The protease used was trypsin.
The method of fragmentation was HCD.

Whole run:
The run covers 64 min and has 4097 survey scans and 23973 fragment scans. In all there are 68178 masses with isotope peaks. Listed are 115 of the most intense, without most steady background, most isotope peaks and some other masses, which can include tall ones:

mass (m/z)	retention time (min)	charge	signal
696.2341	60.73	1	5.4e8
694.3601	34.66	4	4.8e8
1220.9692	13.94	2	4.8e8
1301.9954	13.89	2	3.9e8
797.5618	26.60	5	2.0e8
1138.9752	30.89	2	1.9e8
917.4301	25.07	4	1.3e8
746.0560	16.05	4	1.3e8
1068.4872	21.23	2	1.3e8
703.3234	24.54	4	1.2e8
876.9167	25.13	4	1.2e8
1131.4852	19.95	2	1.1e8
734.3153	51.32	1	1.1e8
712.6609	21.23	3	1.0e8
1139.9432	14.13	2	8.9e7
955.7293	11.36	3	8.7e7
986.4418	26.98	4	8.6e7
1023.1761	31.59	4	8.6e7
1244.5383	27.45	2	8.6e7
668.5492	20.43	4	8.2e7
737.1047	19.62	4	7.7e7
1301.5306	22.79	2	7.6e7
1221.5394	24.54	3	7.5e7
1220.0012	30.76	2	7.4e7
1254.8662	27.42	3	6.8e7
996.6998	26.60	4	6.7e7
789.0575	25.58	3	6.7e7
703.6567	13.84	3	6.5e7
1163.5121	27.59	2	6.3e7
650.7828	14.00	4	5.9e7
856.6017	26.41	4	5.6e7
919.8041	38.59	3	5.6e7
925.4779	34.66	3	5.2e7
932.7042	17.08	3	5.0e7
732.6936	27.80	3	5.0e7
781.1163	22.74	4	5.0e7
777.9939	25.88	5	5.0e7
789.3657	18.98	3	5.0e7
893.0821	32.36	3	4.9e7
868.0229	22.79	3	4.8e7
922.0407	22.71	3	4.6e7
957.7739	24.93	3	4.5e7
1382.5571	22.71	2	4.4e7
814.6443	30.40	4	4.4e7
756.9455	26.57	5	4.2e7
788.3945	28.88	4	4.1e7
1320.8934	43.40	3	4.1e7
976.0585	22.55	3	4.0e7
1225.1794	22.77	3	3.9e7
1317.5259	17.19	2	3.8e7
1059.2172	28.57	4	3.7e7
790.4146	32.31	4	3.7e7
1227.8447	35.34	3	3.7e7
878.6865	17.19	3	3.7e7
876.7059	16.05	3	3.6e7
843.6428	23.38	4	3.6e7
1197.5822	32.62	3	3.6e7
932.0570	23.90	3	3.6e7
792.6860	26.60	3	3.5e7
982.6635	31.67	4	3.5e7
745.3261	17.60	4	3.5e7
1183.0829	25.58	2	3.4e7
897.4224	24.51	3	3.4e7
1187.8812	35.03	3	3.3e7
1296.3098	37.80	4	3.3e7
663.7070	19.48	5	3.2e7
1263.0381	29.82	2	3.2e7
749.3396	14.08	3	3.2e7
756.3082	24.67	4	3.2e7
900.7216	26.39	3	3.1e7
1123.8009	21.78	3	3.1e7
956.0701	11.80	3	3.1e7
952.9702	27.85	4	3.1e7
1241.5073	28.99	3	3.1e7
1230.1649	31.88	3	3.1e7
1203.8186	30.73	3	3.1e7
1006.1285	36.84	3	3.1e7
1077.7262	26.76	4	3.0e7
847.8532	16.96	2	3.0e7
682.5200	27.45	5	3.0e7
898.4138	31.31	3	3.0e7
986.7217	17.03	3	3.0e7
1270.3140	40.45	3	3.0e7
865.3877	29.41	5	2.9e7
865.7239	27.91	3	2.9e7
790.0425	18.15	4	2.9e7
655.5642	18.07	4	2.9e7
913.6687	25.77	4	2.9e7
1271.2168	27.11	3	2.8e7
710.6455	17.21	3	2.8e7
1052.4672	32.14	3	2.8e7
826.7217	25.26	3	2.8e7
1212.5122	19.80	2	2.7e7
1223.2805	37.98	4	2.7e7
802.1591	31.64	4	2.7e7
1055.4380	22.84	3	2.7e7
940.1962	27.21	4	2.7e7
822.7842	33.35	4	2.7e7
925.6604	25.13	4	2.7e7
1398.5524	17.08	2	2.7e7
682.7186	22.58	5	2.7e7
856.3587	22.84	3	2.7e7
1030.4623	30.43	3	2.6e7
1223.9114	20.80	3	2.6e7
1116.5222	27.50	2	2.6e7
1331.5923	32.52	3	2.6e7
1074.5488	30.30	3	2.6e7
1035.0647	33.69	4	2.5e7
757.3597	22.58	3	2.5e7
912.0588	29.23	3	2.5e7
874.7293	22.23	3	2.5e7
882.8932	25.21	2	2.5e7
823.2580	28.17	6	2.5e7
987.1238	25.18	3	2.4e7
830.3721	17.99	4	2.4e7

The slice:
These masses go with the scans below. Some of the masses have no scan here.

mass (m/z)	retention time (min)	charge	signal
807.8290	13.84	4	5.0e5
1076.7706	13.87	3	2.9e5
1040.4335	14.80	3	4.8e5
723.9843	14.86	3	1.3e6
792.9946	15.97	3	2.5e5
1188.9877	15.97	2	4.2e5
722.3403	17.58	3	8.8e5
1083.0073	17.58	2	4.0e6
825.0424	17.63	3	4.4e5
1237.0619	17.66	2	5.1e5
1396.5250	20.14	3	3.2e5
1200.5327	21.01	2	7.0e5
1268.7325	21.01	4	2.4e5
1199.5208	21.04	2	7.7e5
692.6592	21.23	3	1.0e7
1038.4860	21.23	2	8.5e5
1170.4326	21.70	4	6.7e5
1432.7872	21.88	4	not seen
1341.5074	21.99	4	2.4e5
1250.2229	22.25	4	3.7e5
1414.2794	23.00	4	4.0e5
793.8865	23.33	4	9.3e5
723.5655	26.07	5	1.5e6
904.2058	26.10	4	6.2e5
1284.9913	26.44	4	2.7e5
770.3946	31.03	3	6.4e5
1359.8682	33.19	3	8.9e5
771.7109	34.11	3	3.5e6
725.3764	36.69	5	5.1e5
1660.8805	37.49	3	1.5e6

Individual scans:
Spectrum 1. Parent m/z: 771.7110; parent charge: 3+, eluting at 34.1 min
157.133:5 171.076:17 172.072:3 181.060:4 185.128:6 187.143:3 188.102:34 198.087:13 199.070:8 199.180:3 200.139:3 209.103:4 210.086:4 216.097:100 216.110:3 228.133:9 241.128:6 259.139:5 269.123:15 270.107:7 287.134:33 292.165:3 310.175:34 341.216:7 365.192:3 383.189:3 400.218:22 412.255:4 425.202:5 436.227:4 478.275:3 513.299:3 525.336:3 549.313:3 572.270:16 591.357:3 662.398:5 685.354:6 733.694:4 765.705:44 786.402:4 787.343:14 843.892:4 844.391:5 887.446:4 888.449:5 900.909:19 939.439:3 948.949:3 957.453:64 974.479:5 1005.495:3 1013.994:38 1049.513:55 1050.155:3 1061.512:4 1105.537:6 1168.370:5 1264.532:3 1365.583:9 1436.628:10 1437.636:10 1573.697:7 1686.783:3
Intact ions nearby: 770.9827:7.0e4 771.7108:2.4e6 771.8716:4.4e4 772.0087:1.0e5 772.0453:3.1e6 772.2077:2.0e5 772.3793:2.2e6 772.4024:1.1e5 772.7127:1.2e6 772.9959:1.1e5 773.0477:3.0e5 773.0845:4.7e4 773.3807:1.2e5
Matched peaks: 310.175: y2 +YK, 425.202: y3 +D, 572.270: y4 +F, 685.354: y5 +I, 786.402: y6 +T, 887.446: y7 +T, 974.479: y8 +S, 1061.512: y9 +S, 1365.583: y12 +GSC(+57.02), 1436.628: y13 +A, 1573.697: y14 +H, 787.343: y14++, 1686.783: y15 +I, 843.892: y15++, 900.909: y16++ +N, 957.453: y17++ +I, 1013.994: y18++ +I, 1049.513: y19++ +A, 733.694: y20+++ +T, 216.097: b2 +NT, 287.134: b3 +A, 400.218: b4 +I, 513.299: b5 +I, 292.165: y2-H2O, 948.949: y17-NH3++, 198.087: b2-H2O, 199.070: b2-NH3, 269.123: b3-H2O, 270.107: b3-NH3, 383.189: b4-NH3, 188.102: a2, 259.139: a3, 765.705: precursor-H2O+++, 157.133: internal AI-CO, 185.128: internal AI, 200.139: internal IN-CO, 209.103: internal HA, 228.133: internal IN, 341.216: internal IIN, 365.192: internal NIH, 412.255: internal AIIN, 436.227: internal NIHA, 478.275: internal INIH, 844.391: y15++ iso1, 1437.636: y13 iso1
Rank 1: NTAIINIHAGSC(+57.02)SSTTIFDYK
Estimated probability: 0.99

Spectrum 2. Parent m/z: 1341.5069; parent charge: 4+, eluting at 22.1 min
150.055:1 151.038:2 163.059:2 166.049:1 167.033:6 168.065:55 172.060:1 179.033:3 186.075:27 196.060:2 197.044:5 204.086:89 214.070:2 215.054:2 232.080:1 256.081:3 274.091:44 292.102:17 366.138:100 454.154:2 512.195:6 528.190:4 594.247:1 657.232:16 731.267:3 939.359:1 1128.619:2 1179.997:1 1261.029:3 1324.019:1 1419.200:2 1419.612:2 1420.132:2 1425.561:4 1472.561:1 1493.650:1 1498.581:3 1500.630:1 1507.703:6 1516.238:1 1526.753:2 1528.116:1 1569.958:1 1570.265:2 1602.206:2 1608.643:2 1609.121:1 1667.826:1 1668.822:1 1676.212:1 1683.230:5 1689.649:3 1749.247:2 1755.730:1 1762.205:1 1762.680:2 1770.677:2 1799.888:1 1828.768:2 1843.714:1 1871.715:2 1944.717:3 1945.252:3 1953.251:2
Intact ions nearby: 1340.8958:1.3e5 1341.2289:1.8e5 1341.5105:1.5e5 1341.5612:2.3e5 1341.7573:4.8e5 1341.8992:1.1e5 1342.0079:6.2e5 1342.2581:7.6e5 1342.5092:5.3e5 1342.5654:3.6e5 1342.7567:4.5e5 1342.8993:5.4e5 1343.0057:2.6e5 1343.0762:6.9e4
Matched peaks: no assignments
Rank 1: unknown

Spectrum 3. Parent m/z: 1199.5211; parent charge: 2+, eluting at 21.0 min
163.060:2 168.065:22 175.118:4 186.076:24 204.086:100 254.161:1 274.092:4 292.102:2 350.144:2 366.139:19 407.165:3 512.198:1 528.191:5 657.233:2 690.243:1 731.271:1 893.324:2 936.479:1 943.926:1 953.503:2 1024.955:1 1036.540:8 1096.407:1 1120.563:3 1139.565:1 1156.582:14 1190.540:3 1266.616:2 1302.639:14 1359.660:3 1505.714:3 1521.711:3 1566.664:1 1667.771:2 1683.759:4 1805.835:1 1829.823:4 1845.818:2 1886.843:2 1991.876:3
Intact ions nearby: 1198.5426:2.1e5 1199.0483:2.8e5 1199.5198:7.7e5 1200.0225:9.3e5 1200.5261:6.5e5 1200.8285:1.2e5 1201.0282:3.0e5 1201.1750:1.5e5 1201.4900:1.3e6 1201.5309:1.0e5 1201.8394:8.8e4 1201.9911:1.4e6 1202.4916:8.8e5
Matched peaks: no assignments
Rank 1: no peptide assigned

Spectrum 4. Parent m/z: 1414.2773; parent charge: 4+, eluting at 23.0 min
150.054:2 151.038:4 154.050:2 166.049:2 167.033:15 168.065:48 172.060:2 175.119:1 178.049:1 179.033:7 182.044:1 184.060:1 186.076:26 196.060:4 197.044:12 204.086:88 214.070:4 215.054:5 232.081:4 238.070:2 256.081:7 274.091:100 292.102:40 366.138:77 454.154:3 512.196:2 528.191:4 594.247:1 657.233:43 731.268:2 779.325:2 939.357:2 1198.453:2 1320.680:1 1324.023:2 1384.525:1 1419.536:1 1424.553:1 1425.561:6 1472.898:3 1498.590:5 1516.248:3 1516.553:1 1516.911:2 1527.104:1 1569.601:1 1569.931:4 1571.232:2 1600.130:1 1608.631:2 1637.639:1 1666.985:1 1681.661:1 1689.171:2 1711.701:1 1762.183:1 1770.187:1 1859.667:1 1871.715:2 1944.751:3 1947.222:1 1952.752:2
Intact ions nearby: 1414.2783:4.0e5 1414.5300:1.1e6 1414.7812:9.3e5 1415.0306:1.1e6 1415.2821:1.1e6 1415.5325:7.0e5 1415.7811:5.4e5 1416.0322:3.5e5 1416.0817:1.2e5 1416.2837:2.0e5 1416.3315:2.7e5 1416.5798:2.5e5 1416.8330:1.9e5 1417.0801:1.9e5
Matched peaks: 175.119: y1 +R, 594.247: y4 +C(+57.02)VC(+57.02), 779.325: y6 +GQ, 939.357: y7 +C(+57.02), 1198.453: y9 +C(+57.02)V, 1384.525: y11 +GE, 1859.667: y15, 168.065: HexNAc-2H2O oxonium, 186.076: HexNAc-H2O oxonium, 204.086: HexNAc oxonium, 274.091: NeuAc-H2O oxonium, 292.102: NeuAc oxonium, 366.138: HexHexNAc oxonium, 512.196: HexHexNAcFuc oxonium, 528.191: Hex2HexNAc oxonium, 657.233: HexHexNAcNeuAc oxonium, 1324.023: Y0++, 1425.561: Y1++, 1527.104: Y2++, 1600.130: Y2+Fuc++, 1770.187: Y5++
Rank 1: KEN(+3007.06)SSEIC(+57.02)SNNGEC(+57.02)VC(+57.02)GQC(+57.02)VC(+57.02)R
Estimated probability: 0.90

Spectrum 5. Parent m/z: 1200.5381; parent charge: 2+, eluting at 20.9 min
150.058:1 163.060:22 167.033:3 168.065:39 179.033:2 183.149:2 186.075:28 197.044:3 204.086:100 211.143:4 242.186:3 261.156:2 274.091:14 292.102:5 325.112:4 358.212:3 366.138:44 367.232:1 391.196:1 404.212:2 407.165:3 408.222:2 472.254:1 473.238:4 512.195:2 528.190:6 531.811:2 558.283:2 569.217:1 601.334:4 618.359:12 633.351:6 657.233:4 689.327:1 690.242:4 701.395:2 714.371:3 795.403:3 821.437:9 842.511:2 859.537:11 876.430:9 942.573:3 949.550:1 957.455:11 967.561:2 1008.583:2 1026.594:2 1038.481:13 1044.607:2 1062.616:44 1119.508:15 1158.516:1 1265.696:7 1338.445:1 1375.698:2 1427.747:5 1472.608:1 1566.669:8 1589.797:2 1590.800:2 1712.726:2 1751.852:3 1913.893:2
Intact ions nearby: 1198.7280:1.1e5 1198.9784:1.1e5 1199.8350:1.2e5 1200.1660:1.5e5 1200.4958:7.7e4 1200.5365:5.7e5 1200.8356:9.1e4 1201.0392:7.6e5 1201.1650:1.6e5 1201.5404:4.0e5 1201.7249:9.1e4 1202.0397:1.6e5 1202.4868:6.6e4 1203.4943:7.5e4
Matched peaks: 261.156: y2 +NK, 408.222: y3 +F, 618.359: y5 +PL, 242.186: b2 +LK, 391.196: y3-NH3, 601.334: y5-NH3, 168.065: HexNAc-2H2O oxonium, 186.075: HexNAc-H2O oxonium, 204.086: HexNAc oxonium, 366.138: HexHexNAc oxonium, 528.190: Hex2HexNAc oxonium, 531.811: Y1++, 633.351: Y2++, 714.371: Y3++, 795.403: Y4++, 859.537: Y0, 876.430: Y5++, 1062.616: Y1, 1265.696: Y2, 1427.747: Y3, 1589.797: Y4, 1751.852: Y5, 183.149: internal PL-CO, 211.143: internal PL, 358.212: internal PLF, 472.254: internal PLFN, 1590.800: Y4 iso1
Rank 1: LKPLFNK plus an N-glycan near 1541 Da; its composition is open
Estimated probability: 0.90

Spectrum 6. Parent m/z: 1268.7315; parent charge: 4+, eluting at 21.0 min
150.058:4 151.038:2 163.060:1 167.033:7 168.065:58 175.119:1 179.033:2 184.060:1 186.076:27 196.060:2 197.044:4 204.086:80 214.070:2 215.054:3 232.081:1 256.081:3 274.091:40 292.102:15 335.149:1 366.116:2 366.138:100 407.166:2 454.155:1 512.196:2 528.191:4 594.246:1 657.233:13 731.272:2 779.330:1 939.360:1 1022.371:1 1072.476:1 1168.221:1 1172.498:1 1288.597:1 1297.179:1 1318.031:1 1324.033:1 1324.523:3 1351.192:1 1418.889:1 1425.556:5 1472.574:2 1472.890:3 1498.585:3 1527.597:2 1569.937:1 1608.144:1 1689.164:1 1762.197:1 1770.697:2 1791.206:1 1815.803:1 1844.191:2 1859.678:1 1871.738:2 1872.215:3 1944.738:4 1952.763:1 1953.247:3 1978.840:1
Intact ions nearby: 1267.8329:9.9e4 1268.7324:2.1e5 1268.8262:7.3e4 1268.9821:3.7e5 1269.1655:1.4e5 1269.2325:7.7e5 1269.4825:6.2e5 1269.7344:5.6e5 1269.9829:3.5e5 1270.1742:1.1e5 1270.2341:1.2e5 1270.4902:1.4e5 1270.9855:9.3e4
Matched peaks: 175.119: y1 +R, 335.149: y2 +C(+57.02), 594.246: y4 +C(+57.02)V, 779.330: y6 +GQ, 939.360: y7 +C(+57.02), 1498.585: y12, 1859.678: y15 +C(+57.02)SN, 168.065: HexNAc-2H2O oxonium, 186.076: HexNAc-H2O oxonium, 204.086: HexNAc oxonium, 274.091: NeuAc-H2O oxonium, 292.102: NeuAc oxonium, 366.138: HexHexNAc oxonium, 512.196: HexHexNAcFuc oxonium, 528.191: Hex2HexNAc oxonium, 657.233: HexHexNAcNeuAc oxonium, 1324.033: Y0++, 1425.556: Y1++, 1608.144: Y3++, 1689.164: Y4++, 1324.523: Y0++ iso1
Rank 1: KEN(+2424.87)SSEIC(+57.02)SNNGEC(+57.02)VC(+57.02)GQC(+57.02)VC(+57.02)R
Estimated probability: 0.90

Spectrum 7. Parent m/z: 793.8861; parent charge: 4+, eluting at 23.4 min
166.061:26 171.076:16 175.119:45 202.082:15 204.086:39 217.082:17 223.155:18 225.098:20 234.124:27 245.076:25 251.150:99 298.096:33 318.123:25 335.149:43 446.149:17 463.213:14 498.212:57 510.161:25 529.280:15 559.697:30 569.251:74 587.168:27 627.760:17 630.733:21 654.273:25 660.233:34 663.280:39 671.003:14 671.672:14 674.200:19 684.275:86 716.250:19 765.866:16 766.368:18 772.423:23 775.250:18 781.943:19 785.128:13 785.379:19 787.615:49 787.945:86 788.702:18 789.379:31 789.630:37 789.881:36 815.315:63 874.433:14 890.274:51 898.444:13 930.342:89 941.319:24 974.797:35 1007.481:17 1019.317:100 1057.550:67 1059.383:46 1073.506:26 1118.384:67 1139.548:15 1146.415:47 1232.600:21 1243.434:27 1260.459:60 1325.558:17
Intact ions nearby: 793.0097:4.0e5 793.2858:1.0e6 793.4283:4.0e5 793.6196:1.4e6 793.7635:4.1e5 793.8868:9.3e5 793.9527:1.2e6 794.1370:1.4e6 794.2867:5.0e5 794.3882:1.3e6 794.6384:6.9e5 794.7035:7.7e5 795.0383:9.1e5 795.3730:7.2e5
Matched peaks: 974.797: y28+++, 251.150: b2 +LH, 1007.481: b19-H2O++, 223.155: a2, 789.379: precursor-H2O++++, 789.630: precursor-NH3++++, 789.881: precursor-NH3++++ iso1
Rank 1: LHSDSGISVDSQSLHDQQPHTQTASGQALK
Estimated probability: 0.60
Apparently also in the isolation window: HC(+57.02)EC(+57.02)STDEVNSEDMDAYC(+57.02)R (3+, m/z 793.29): 175.119: y1, 298.096: b2, 335.149: y2, 498.212: y3, 569.251: y4, 587.168: b4, 674.200: b5, 684.275: y5, 775.250: b6, 815.315: y6, 890.274: b7, 930.342: y7, 1019.317: b8, 1059.383: y8, 1118.384: b9, 1146.415: y9, 1260.459: y10

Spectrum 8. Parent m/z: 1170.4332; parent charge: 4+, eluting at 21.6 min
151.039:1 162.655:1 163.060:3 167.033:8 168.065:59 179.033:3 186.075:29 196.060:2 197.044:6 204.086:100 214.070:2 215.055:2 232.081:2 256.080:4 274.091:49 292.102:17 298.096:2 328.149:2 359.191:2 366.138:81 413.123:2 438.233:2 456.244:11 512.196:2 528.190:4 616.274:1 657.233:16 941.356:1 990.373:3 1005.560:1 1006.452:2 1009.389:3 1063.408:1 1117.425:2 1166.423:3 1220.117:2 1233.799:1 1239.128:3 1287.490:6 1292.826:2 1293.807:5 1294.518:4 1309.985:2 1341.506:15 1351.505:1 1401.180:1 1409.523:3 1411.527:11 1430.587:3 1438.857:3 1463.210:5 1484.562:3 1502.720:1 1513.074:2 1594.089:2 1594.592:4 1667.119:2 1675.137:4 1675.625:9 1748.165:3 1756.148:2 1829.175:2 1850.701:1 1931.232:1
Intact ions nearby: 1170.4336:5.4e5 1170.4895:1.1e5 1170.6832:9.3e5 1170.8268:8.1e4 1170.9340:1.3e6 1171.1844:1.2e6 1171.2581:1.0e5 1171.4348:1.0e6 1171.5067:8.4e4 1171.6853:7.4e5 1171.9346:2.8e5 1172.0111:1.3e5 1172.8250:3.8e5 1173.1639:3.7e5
Matched peaks: 359.191: y3 +PDK, 456.244: y4 +P, 616.274: y5 +C(+57.02), 1430.587: y12, 298.096: b2 +HC(+57.02), 413.123: b3 +D, 438.233: y4-H2O, 1009.389: y18-H2O++, 168.065: HexNAc-2H2O oxonium, 186.075: HexNAc-H2O oxonium, 204.086: HexNAc oxonium, 274.091: NeuAc-H2O oxonium, 292.102: NeuAc oxonium, 366.138: HexHexNAc oxonium, 512.196: HexHexNAcFuc oxonium, 528.190: Hex2HexNAc oxonium, 657.233: HexHexNAcNeuAc oxonium, 941.356: Y1+++, 1309.985: Y0++, 1411.527: Y1++, 1484.562: Y1+Fuc++, 1513.074: Y2++, 1594.089: Y3++, 1756.148: Y5++, 1594.592: Y3++ iso1
Rank 1: HC(+57.02)DGN(+2059.73)VSSC(+57.02)GDHPSEGC(+57.02)FC(+57.02)PPDK
Estimated probability: 0.90

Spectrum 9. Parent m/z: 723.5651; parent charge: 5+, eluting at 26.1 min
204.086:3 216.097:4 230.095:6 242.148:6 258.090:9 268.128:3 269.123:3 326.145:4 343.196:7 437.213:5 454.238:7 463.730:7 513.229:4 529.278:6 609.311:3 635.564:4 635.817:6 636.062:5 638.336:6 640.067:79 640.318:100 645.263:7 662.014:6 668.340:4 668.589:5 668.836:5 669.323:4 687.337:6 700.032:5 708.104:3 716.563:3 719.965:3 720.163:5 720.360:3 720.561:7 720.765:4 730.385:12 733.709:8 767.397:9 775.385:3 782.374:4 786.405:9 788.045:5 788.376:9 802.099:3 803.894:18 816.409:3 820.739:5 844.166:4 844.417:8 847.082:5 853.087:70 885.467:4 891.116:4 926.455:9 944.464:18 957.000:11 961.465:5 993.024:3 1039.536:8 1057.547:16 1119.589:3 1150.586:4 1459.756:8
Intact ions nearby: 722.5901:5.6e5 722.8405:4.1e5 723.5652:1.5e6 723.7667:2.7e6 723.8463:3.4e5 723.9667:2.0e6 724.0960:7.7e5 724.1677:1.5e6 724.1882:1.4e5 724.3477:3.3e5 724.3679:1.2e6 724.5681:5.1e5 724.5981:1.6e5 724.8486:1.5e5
Matched peaks: 885.467: y8, 1119.589: y10 +PH, 1459.756: y14, 730.385: y14++, 957.000: y19++, 638.336: y19+++, 662.014: y20+++ +A, 700.032: y21+++ +N, 733.709: y22+++ +T, 1150.586: y23++ +T, 767.397: y23+++, 820.739: y24+++ +C(+57.02), 853.087: y25+++ +P, 242.148: b3 +GAL, 343.196: b4 +T, 687.337: b8, 786.405: b9 +V, 944.464: b11 +SA, 1057.547: b12 +L, 669.323: b8-H2O, 926.455: b11-H2O, 1039.536: b12-H2O, 719.965: precursor-H2O^5, 720.163: precursor-NH3^5, 216.097: internal TGG, 269.123: internal PGN, 326.145: internal TSH, 454.238: internal PGNGK, 645.263: internal PC(+57.02)TTNA, 720.360: precursor-NH3^5 iso1, 720.561: precursor-NH3^5 iso2, 720.765: precursor-NH3^5 iso3
Rank 1: GALTGGTEVSALPC(+57.02)TTNAPGNGKPVGSPHVVTSHQSK
Estimated probability: 0.90

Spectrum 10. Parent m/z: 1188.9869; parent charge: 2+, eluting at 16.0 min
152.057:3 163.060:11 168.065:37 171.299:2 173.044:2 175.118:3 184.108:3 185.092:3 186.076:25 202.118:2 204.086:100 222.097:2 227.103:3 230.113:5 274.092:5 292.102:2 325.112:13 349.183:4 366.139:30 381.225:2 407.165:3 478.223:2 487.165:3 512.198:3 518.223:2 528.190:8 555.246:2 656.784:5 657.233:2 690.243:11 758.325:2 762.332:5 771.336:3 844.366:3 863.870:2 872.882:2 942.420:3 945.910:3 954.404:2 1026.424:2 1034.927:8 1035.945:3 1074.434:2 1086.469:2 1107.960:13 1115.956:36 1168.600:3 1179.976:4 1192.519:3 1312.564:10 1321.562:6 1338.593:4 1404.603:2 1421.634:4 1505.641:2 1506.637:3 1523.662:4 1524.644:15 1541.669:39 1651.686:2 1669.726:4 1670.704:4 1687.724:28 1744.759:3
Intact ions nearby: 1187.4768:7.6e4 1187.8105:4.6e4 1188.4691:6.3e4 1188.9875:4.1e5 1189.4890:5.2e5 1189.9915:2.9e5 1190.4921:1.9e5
Matched peaks: 175.118: y1 +R, 349.183: y3 +SS, 478.223: y4 +E, 555.246: y9++, 230.113: b2 +QT, 1192.519: y10-H2O, 202.118: a2, 168.065: HexNAc-2H2O oxonium, 186.076: HexNAc-H2O oxonium, 204.086: HexNAc oxonium, 366.139: HexHexNAc oxonium, 512.198: HexHexNAcFuc oxonium, 528.190: Hex2HexNAc oxonium, 771.336: Y1++, 844.366: Y1+Fuc++, 872.882: Y2++, 945.910: Y2+Fuc++, 1034.927: Y4++, 1115.956: Y5++, 1338.593: Y0, 1541.669: Y1, 1687.724: Y1+Fuc, 1744.759: Y2, 227.103: internal PE, 518.223: internal PEYQ
Rank 1: QTPEYQNESSR with an N-glycan of about 1038 Da, composition not settled
Estimated probability: 0.90

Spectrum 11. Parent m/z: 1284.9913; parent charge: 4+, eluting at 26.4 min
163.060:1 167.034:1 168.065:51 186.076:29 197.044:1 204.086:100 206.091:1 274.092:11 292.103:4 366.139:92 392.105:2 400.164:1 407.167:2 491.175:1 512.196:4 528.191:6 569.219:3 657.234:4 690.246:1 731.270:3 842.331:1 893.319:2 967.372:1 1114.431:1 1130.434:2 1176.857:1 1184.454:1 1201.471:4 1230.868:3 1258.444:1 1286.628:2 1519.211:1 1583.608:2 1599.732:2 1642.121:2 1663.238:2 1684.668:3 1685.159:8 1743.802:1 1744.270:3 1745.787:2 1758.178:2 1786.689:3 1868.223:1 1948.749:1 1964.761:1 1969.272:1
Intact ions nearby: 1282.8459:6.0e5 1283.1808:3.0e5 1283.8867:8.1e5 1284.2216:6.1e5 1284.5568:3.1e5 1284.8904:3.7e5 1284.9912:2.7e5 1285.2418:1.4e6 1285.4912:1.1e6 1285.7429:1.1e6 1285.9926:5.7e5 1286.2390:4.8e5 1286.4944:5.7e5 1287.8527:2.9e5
Matched peaks: no assignments
Rank 1: no peptide assigned

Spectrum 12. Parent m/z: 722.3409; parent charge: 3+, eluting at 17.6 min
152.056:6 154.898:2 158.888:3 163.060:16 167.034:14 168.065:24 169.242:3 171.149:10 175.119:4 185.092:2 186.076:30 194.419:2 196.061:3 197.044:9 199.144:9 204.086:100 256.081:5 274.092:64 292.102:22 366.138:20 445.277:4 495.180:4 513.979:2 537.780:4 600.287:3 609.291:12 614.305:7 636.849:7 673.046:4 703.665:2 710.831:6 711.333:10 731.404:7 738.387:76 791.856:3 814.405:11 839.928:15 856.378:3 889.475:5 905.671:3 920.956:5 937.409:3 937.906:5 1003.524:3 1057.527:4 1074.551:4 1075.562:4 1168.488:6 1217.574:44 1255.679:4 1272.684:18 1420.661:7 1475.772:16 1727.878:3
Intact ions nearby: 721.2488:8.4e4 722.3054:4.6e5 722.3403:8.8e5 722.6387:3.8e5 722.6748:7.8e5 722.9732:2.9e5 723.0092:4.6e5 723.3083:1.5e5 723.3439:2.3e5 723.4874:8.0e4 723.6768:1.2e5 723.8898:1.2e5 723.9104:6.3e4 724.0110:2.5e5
Matched peaks: 445.277: y4, 731.404: y7 +GTQ, 889.475: y9 +GT, 1003.524: y10 +N, 1074.551: y11 +A, 537.780: y11++, 199.144: b2 +VV, 1057.527: y11-NH3, 171.149: a2, 168.065: HexNAc-2H2O oxonium, 186.076: HexNAc-H2O oxonium, 204.086: HexNAc oxonium, 366.138: HexHexNAc oxonium, 614.305: Y3+++, 636.849: Y0++, 738.387: Y1++, 839.928: Y2++, 920.956: Y3++, 1272.684: Y0, 1475.772: Y1, 1075.562: y11 iso1
Rank 1: VVANGTGTQGQLK with an N-glycan of about 892 Da, composition not settled
Estimated probability: 0.90

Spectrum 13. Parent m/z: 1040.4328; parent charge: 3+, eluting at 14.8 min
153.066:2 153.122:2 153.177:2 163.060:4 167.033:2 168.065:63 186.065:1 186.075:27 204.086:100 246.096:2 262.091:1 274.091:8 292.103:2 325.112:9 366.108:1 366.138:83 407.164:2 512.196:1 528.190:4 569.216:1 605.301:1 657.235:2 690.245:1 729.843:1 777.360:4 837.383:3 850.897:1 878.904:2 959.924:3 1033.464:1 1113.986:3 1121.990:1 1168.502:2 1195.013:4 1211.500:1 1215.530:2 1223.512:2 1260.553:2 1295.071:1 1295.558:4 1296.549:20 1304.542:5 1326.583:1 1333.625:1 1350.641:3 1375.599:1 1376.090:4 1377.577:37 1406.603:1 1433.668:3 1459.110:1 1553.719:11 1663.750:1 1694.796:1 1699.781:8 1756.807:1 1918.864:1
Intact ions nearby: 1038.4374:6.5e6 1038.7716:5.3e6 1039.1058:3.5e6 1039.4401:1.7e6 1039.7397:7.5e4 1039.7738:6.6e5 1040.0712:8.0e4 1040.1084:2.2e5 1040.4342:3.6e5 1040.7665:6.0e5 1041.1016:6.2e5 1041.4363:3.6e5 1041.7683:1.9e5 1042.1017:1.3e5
Matched peaks: no assignments
Rank 1: no confident match

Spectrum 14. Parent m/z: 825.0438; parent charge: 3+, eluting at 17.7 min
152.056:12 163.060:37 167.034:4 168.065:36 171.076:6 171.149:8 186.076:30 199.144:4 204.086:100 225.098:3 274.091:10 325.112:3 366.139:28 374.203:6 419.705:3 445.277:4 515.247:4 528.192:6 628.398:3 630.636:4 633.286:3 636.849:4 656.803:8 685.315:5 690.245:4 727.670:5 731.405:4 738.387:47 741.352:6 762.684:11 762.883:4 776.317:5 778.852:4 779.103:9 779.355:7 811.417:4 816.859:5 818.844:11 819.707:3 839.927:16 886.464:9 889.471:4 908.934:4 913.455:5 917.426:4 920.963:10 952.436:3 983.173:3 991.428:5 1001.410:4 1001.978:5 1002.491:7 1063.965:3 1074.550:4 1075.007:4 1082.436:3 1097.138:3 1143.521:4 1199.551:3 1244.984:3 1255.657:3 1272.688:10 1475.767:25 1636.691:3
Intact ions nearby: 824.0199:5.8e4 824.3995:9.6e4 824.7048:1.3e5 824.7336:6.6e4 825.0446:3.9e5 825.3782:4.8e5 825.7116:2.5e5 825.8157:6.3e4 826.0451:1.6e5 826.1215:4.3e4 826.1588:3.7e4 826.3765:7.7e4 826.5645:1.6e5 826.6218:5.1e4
Matched peaks: 445.277: y4, 731.405: y7 +GTQ, 889.471: y9 +GT, 1074.550: y11 +AN, 199.144: b2 +VV, 171.149: a2, 168.065: HexNAc-2H2O oxonium, 186.076: HexNAc-H2O oxonium, 204.086: HexNAc oxonium, 366.139: HexHexNAc oxonium, 528.192: Hex2HexNAc oxonium, 636.849: Y0++, 738.387: Y1++, 811.417: Y1+Fuc++, 839.927: Y2++, 920.963: Y3++, 1001.978: Y4++, 1272.688: Y0, 1475.767: Y1
Rank 1: VVANGTGTQGQLK with an N-glycan of about 1200 Da, composition not settled
Estimated probability: 0.90

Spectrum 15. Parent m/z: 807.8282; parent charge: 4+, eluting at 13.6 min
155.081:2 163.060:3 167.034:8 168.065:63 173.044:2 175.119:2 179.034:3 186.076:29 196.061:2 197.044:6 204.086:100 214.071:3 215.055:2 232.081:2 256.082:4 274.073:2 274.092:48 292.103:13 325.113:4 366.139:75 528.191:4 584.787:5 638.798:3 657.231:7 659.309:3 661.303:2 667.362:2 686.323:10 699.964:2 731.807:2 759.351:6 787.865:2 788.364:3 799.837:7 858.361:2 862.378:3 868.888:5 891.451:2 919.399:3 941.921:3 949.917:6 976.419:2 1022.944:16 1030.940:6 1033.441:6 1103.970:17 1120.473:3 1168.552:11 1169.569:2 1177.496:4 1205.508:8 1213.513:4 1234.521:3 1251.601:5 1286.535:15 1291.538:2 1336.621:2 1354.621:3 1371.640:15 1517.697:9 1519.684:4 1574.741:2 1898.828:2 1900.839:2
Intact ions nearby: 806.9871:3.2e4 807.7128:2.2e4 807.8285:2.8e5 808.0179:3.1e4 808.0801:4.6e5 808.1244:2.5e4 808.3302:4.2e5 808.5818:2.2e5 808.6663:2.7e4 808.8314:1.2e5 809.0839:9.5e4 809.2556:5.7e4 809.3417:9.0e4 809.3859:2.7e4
Matched peaks: 175.119: y1 +R, 667.362: y5, 891.451: y7 +SH, 976.419: b8-H2O, 168.065: HexNAc-2H2O oxonium, 186.076: HexNAc-H2O oxonium, 204.086: HexNAc oxonium, 274.092: NeuAc-H2O oxonium, 292.103: NeuAc oxonium, 366.139: HexHexNAc oxonium, 528.191: Hex2HexNAc oxonium, 584.787: Y0++, 657.231: HexHexNAcNeuAc oxonium, 686.323: Y1++, 759.351: Y1+Fuc++, 787.865: Y2++, 868.888: Y3++, 949.917: Y4++, 1030.940: Y5++, 1168.552: Y0, 1371.640: Y1, 1517.697: Y1+Fuc, 1574.741: Y2, 1898.828: Y4, 788.364: Y2++ iso1
Rank 1: N(+2059.73)YSHHQLNR
Estimated probability: 0.90

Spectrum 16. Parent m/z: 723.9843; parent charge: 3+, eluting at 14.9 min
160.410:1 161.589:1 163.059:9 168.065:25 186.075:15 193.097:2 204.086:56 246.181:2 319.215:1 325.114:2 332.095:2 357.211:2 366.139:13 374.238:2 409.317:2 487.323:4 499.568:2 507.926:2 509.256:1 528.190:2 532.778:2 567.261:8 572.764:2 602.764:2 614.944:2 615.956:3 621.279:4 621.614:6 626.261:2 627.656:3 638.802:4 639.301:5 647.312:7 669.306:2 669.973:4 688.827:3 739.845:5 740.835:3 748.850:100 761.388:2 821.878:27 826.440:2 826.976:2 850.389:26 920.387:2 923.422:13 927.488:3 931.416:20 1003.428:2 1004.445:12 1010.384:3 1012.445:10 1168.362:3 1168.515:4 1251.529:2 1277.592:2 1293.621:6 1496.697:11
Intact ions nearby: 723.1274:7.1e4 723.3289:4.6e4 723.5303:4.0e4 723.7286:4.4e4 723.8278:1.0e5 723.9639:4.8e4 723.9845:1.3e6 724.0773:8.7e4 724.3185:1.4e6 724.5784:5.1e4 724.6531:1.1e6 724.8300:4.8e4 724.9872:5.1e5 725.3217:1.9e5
Matched peaks: 246.181: y2 +VK, 374.238: y3 +Q, 487.323: y4 +I, 826.440: y7 +HSD, 927.488: y8 +T, 532.778: y9++ +H, 920.387: b8, 357.211: y3-NH3, 168.065: HexNAc-2H2O oxonium, 186.075: HexNAc-H2O oxonium, 204.086: HexNAc oxonium, 366.139: HexHexNAc oxonium, 499.568: Y1+++, 528.190: Hex2HexNAc oxonium, 567.261: Y2+++, 621.279: Y3+++, 647.312: Y0++, 748.850: Y1++, 821.878: Y1+Fuc++, 850.389: Y2++, 923.422: Y2+Fuc++, 931.416: Y3++, 1012.445: Y4++, 1293.621: Y0, 1496.697: Y1, 621.614: Y3+++ iso1
Rank 1: DN(+876.32)HTHSDIQVK
Estimated probability: 0.90

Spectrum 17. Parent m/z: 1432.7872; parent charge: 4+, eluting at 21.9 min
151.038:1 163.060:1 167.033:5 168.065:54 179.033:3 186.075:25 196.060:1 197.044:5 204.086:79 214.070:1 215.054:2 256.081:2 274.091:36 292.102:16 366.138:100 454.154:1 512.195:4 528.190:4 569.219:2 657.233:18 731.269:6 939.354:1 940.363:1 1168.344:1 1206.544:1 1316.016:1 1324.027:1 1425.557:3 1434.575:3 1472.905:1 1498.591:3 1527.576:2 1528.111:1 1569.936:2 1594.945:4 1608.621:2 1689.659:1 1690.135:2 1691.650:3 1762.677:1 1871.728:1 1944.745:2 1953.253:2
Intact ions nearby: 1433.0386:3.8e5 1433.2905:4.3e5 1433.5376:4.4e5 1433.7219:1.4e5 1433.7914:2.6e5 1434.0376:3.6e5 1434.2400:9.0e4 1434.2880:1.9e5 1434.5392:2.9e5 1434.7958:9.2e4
Matched peaks: no assignments
Rank 1: unassigned

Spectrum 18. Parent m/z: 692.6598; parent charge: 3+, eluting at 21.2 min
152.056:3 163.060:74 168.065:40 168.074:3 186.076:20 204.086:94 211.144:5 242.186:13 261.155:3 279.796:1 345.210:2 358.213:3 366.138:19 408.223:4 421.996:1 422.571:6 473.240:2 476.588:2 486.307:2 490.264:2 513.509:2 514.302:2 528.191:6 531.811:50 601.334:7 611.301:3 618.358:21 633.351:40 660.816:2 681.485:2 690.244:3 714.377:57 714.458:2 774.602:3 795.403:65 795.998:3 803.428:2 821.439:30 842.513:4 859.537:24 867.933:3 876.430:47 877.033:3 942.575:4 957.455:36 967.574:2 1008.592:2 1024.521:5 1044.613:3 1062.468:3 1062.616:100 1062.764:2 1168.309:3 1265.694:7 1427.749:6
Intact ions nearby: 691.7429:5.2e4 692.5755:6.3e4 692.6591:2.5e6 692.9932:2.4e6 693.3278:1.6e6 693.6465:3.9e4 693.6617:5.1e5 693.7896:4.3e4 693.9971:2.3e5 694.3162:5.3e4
Matched peaks: 261.155: y2 +NK, 408.223: y3 +F, 618.358: y5 +PL, 242.186: b2 +LK, 601.334: y5-NH3, 168.065: HexNAc-2H2O oxonium, 186.076: HexNAc-H2O oxonium, 204.086: HexNAc oxonium, 366.138: HexHexNAc oxonium, 422.571: Y2+++, 476.588: Y3+++, 528.191: Hex2HexNAc oxonium, 531.811: Y1++, 633.351: Y2++, 714.377: Y3++, 795.403: Y4++, 859.537: Y0, 876.430: Y5++, 1062.616: Y1, 1265.694: Y2, 1427.749: Y3, 211.144: internal PL, 358.213: internal PLF, 486.307: internal KPLF
Rank 1: LKPLFN(+1216.42)K
Estimated probability: 0.90

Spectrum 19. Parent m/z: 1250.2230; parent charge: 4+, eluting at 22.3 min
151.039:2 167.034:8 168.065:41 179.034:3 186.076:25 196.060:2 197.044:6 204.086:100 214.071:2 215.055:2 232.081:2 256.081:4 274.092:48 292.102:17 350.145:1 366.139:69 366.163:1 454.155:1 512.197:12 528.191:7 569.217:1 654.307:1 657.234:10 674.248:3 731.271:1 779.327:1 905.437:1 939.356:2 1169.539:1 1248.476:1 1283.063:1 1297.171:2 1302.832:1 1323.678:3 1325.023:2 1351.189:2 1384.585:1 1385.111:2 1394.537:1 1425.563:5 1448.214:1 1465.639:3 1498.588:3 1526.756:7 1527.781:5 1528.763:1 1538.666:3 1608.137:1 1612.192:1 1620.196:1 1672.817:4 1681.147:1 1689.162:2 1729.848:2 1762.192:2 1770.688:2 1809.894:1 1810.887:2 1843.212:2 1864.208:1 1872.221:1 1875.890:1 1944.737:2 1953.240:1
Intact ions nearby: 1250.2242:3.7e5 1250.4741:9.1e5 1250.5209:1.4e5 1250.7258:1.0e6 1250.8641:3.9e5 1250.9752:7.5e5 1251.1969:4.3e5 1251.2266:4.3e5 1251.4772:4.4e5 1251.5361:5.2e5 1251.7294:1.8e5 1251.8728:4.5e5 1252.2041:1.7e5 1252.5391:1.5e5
Matched peaks: no assignments
Rank 1: unassigned

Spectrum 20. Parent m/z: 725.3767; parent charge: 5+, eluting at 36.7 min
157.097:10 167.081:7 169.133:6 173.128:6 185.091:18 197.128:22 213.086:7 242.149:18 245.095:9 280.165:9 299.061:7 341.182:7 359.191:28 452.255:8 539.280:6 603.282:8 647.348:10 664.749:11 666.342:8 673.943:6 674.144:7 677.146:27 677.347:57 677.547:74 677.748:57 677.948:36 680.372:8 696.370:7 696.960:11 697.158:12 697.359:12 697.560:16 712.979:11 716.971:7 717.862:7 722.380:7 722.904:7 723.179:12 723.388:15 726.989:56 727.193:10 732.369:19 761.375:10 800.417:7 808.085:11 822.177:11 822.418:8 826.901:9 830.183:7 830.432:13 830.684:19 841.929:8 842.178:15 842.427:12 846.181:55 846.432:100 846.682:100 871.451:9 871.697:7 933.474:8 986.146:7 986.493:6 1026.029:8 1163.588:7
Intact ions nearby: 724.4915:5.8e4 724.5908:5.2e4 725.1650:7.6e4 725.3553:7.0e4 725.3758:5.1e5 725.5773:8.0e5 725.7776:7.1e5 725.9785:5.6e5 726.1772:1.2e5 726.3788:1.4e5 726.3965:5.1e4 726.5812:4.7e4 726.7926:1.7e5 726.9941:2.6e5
Matched peaks: 359.191: y3 +PDK, 603.282: y5 +PM(+15.99), 717.862: y13++, 761.375: y14++ +S, 826.901: y15++ +M, 1026.029: y19++, 986.146: y27+++, 677.146: y31^5, 696.960: y32^5 +V, 242.149: b3 +AAV, 830.432: b16++, 1163.588: b22++, 341.182: y3-H2O, 539.280: y5-CH4SO, 871.451: b17-NH3++, 677.347: y31^5 iso1, 677.547: y31^5 iso2, 677.748: y31^5 iso3, 697.158: y32^5 iso1, 697.359: y32^5 iso2, 697.560: y32^5 iso3
Rank 1: AAVPSIKFC(+57.02)LDNGAKSVVLMSHLGRPDGVPM(+15.99)PDK
Estimated probability: 0.90

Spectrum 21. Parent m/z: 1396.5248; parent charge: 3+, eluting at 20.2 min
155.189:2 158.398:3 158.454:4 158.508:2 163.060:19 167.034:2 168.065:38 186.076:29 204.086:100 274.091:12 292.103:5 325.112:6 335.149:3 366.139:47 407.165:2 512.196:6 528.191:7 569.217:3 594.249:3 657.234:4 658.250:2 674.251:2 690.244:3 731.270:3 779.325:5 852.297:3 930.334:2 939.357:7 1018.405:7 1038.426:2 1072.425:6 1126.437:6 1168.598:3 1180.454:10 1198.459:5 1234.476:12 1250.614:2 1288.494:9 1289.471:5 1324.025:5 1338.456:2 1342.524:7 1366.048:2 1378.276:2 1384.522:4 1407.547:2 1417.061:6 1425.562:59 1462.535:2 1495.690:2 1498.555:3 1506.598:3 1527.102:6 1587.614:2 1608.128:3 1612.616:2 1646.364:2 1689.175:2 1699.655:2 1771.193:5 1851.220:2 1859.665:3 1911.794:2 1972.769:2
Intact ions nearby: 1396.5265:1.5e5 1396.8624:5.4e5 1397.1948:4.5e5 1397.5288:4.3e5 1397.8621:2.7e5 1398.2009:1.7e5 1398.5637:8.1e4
Matched peaks: 335.149: y2 +C(+57.02)R, 594.249: y4 +C(+57.02)V, 779.325: y6 +GQ, 939.357: y7 +C(+57.02), 1038.426: y8 +V, 1198.459: y9 +C(+57.02), 1384.522: y11 +GE, 1498.555: y12 +N, 1612.616: y13 +N, 1699.655: y14 +S, 1859.665: y15 +C(+57.02), 930.334: y15++, 1972.769: y16 +I, 1018.405: b9-NH3, 168.065: HexNAc-2H2O oxonium, 186.076: HexNAc-H2O oxonium, 204.086: HexNAc oxonium, 366.139: HexHexNAc oxonium, 528.191: Hex2HexNAc oxonium, 1072.425: Y3+++, 1126.437: Y4+++, 1180.454: Y5+++, 1324.025: Y0++, 1425.562: Y1++, 1527.102: Y2++, 1608.128: Y3++, 1689.175: Y4++
Rank 1: KENSSEIC(+57.02)SNNGEC(+57.02)VC(+57.02)GQC(+57.02)VC(+57.02)R plus an N-glycan near 1541 Da; its composition is open
Estimated probability: 0.90

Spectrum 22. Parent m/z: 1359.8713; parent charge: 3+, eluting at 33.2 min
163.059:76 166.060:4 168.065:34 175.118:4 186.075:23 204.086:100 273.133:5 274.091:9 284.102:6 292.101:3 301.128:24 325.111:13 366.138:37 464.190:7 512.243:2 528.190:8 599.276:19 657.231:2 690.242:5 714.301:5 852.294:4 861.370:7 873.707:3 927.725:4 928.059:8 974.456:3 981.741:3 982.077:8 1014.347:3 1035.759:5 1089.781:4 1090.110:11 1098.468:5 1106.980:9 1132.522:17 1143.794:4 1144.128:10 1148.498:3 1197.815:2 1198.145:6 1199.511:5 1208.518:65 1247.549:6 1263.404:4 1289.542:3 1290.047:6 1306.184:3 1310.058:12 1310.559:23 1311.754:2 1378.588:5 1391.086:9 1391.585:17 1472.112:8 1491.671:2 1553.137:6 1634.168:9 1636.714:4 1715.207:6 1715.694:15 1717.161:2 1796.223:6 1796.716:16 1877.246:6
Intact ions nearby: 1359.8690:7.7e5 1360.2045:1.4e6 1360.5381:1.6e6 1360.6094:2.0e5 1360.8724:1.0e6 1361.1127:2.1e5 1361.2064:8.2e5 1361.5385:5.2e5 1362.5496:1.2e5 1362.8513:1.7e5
Matched peaks: 175.118: y1 +R, 512.243: y4 +SYS, 599.276: y5 +S, 714.301: y6 +D, 861.370: y7 +F, 974.456: y8 +L, 1132.522: y10 +GT, 1247.549: y11 +D, 1378.588: y12 +M, 1491.671: y13 +L, 301.128: b2 +YH, 464.190: b3 +Y, 273.133: a2, 168.065: HexNAc-2H2O oxonium, 186.075: HexNAc-H2O oxonium, 204.086: HexNAc oxonium, 366.138: HexHexNAc oxonium, 528.190: Hex2HexNAc oxonium, 873.707: Y2+++, 927.725: Y3+++, 981.741: Y4+++, 1035.759: Y5+++, 1106.980: Y0++, 1208.518: Y1++, 1310.058: Y2++, 1391.086: Y3++, 1472.112: Y4++, 1553.137: Y5++, 928.059: Y3+++ iso1, 982.077: Y4+++ iso1, 1310.559: Y2++ iso1, 1391.585: Y3++ iso1
Rank 1: YHYNGSLMDGTLFDSSYSR with an N-glycan of about 1865 Da, composition not settled
Estimated probability: 0.90

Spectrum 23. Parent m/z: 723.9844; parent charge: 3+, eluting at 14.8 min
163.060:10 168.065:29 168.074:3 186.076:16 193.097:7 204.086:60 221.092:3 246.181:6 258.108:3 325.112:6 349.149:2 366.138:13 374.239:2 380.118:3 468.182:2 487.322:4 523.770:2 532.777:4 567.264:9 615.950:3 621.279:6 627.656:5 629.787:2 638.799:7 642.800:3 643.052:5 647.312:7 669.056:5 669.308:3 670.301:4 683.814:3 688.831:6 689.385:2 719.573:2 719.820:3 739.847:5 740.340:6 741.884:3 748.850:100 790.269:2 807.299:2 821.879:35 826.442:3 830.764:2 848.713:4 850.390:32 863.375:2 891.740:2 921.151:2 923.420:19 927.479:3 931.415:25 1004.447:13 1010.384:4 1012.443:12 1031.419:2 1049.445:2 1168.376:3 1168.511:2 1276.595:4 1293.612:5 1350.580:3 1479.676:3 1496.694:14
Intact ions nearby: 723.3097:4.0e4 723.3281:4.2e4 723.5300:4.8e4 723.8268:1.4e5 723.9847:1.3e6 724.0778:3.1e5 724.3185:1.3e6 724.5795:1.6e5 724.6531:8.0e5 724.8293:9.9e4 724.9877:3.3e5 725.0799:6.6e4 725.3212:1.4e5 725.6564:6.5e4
Matched peaks: 246.181: y2 +VK, 374.239: y3 +Q, 487.322: y4 +I, 689.385: y6 +SD, 826.442: y7 +H, 927.479: y8 +T, 532.777: y9++ +H, 468.182: b4, 807.299: b7 +HSD, 523.770: y9-H2O++, 790.269: b7-NH3, 1031.419: b9-NH3, 168.065: HexNAc-2H2O oxonium, 186.076: HexNAc-H2O oxonium, 204.086: HexNAc oxonium, 366.138: HexHexNAc oxonium, 567.264: Y2+++, 615.950: Y2+Fuc+++, 621.279: Y3+++, 647.312: Y0++, 748.850: Y1++, 821.879: Y1+Fuc++, 850.390: Y2++, 923.420: Y2+Fuc++, 931.415: Y3++, 1012.443: Y4++, 1293.612: Y0, 1496.694: Y1
Rank 1: DN(+876.32)HTHSDIQVK
Estimated probability: 0.90

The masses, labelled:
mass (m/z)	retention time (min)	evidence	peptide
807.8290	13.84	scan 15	N(+2059.73)YSHHQLNR
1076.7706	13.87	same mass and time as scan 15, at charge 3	N(+2059.73)YSHHQLNR
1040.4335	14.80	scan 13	no label
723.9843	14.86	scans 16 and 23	DN(+876.32)HTHSDIQVK
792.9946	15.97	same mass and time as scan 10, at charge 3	QTPEYQNESSR with an N-glycan of about 1038 Da, composition not settled
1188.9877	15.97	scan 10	QTPEYQNESSR plus an N-glycan near 1038 Da; its composition is open
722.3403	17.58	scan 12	VVANGTGTQGQLK, glycosylated (about 892 Da of glycan, composition uncertain)
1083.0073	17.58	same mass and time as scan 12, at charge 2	VVANGTGTQGQLK carrying about 892 Da of N-glycan of unsettled composition
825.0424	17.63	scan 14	VVANGTGTQGQLK with an N-glycan of about 1200 Da, composition not settled
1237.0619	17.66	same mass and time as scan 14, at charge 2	VVANGTGTQGQLK carrying about 1200 Da of N-glycan of unsettled composition
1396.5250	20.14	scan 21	KENSSEIC(+57.02)SNNGEC(+57.02)VC(+57.02)GQC(+57.02)VC(+57.02)R carrying about 1541 Da of N-glycan of unsettled composition
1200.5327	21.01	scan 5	LKPLFNK carrying about 1541 Da of N-glycan of unsettled composition
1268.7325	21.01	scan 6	KEN(+2424.87)SSEIC(+57.02)SNNGEC(+57.02)VC(+57.02)GQC(+57.02)VC(+57.02)R
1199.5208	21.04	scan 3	no label
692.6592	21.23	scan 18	LKPLFN(+1216.42)K
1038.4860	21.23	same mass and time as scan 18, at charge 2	LKPLFN(+1216.42)K
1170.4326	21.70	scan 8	HC(+57.02)DGN(+2059.73)VSSC(+57.02)GDHPSEGC(+57.02)FC(+57.02)PPDK
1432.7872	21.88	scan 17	no label
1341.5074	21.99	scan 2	no label
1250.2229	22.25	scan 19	no label
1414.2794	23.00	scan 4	KEN(+3007.06)SSEIC(+57.02)SNNGEC(+57.02)VC(+57.02)GQC(+57.02)VC(+57.02)R
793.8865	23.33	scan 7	LHSDSGISVDSQSLHDQQPHTQTASGQALK (uncertain)
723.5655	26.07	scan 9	GALTGGTEVSALPC(+57.02)TTNAPGNGKPVGSPHVVTSHQSK
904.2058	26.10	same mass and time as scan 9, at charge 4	GALTGGTEVSALPC(+57.02)TTNAPGNGKPVGSPHVVTSHQSK
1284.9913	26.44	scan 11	no label
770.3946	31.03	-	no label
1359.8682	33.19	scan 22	YHYNGSLMDGTLFDSSYSR carrying about 1865 Da of N-glycan of unsettled composition
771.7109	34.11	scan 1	NTAIINIHAGSC(+57.02)SSTTIFDYK
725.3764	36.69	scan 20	AAVPSIKFC(+57.02)LDNGAKSVVLMSHLGRPDGVPM(+15.99)PDK
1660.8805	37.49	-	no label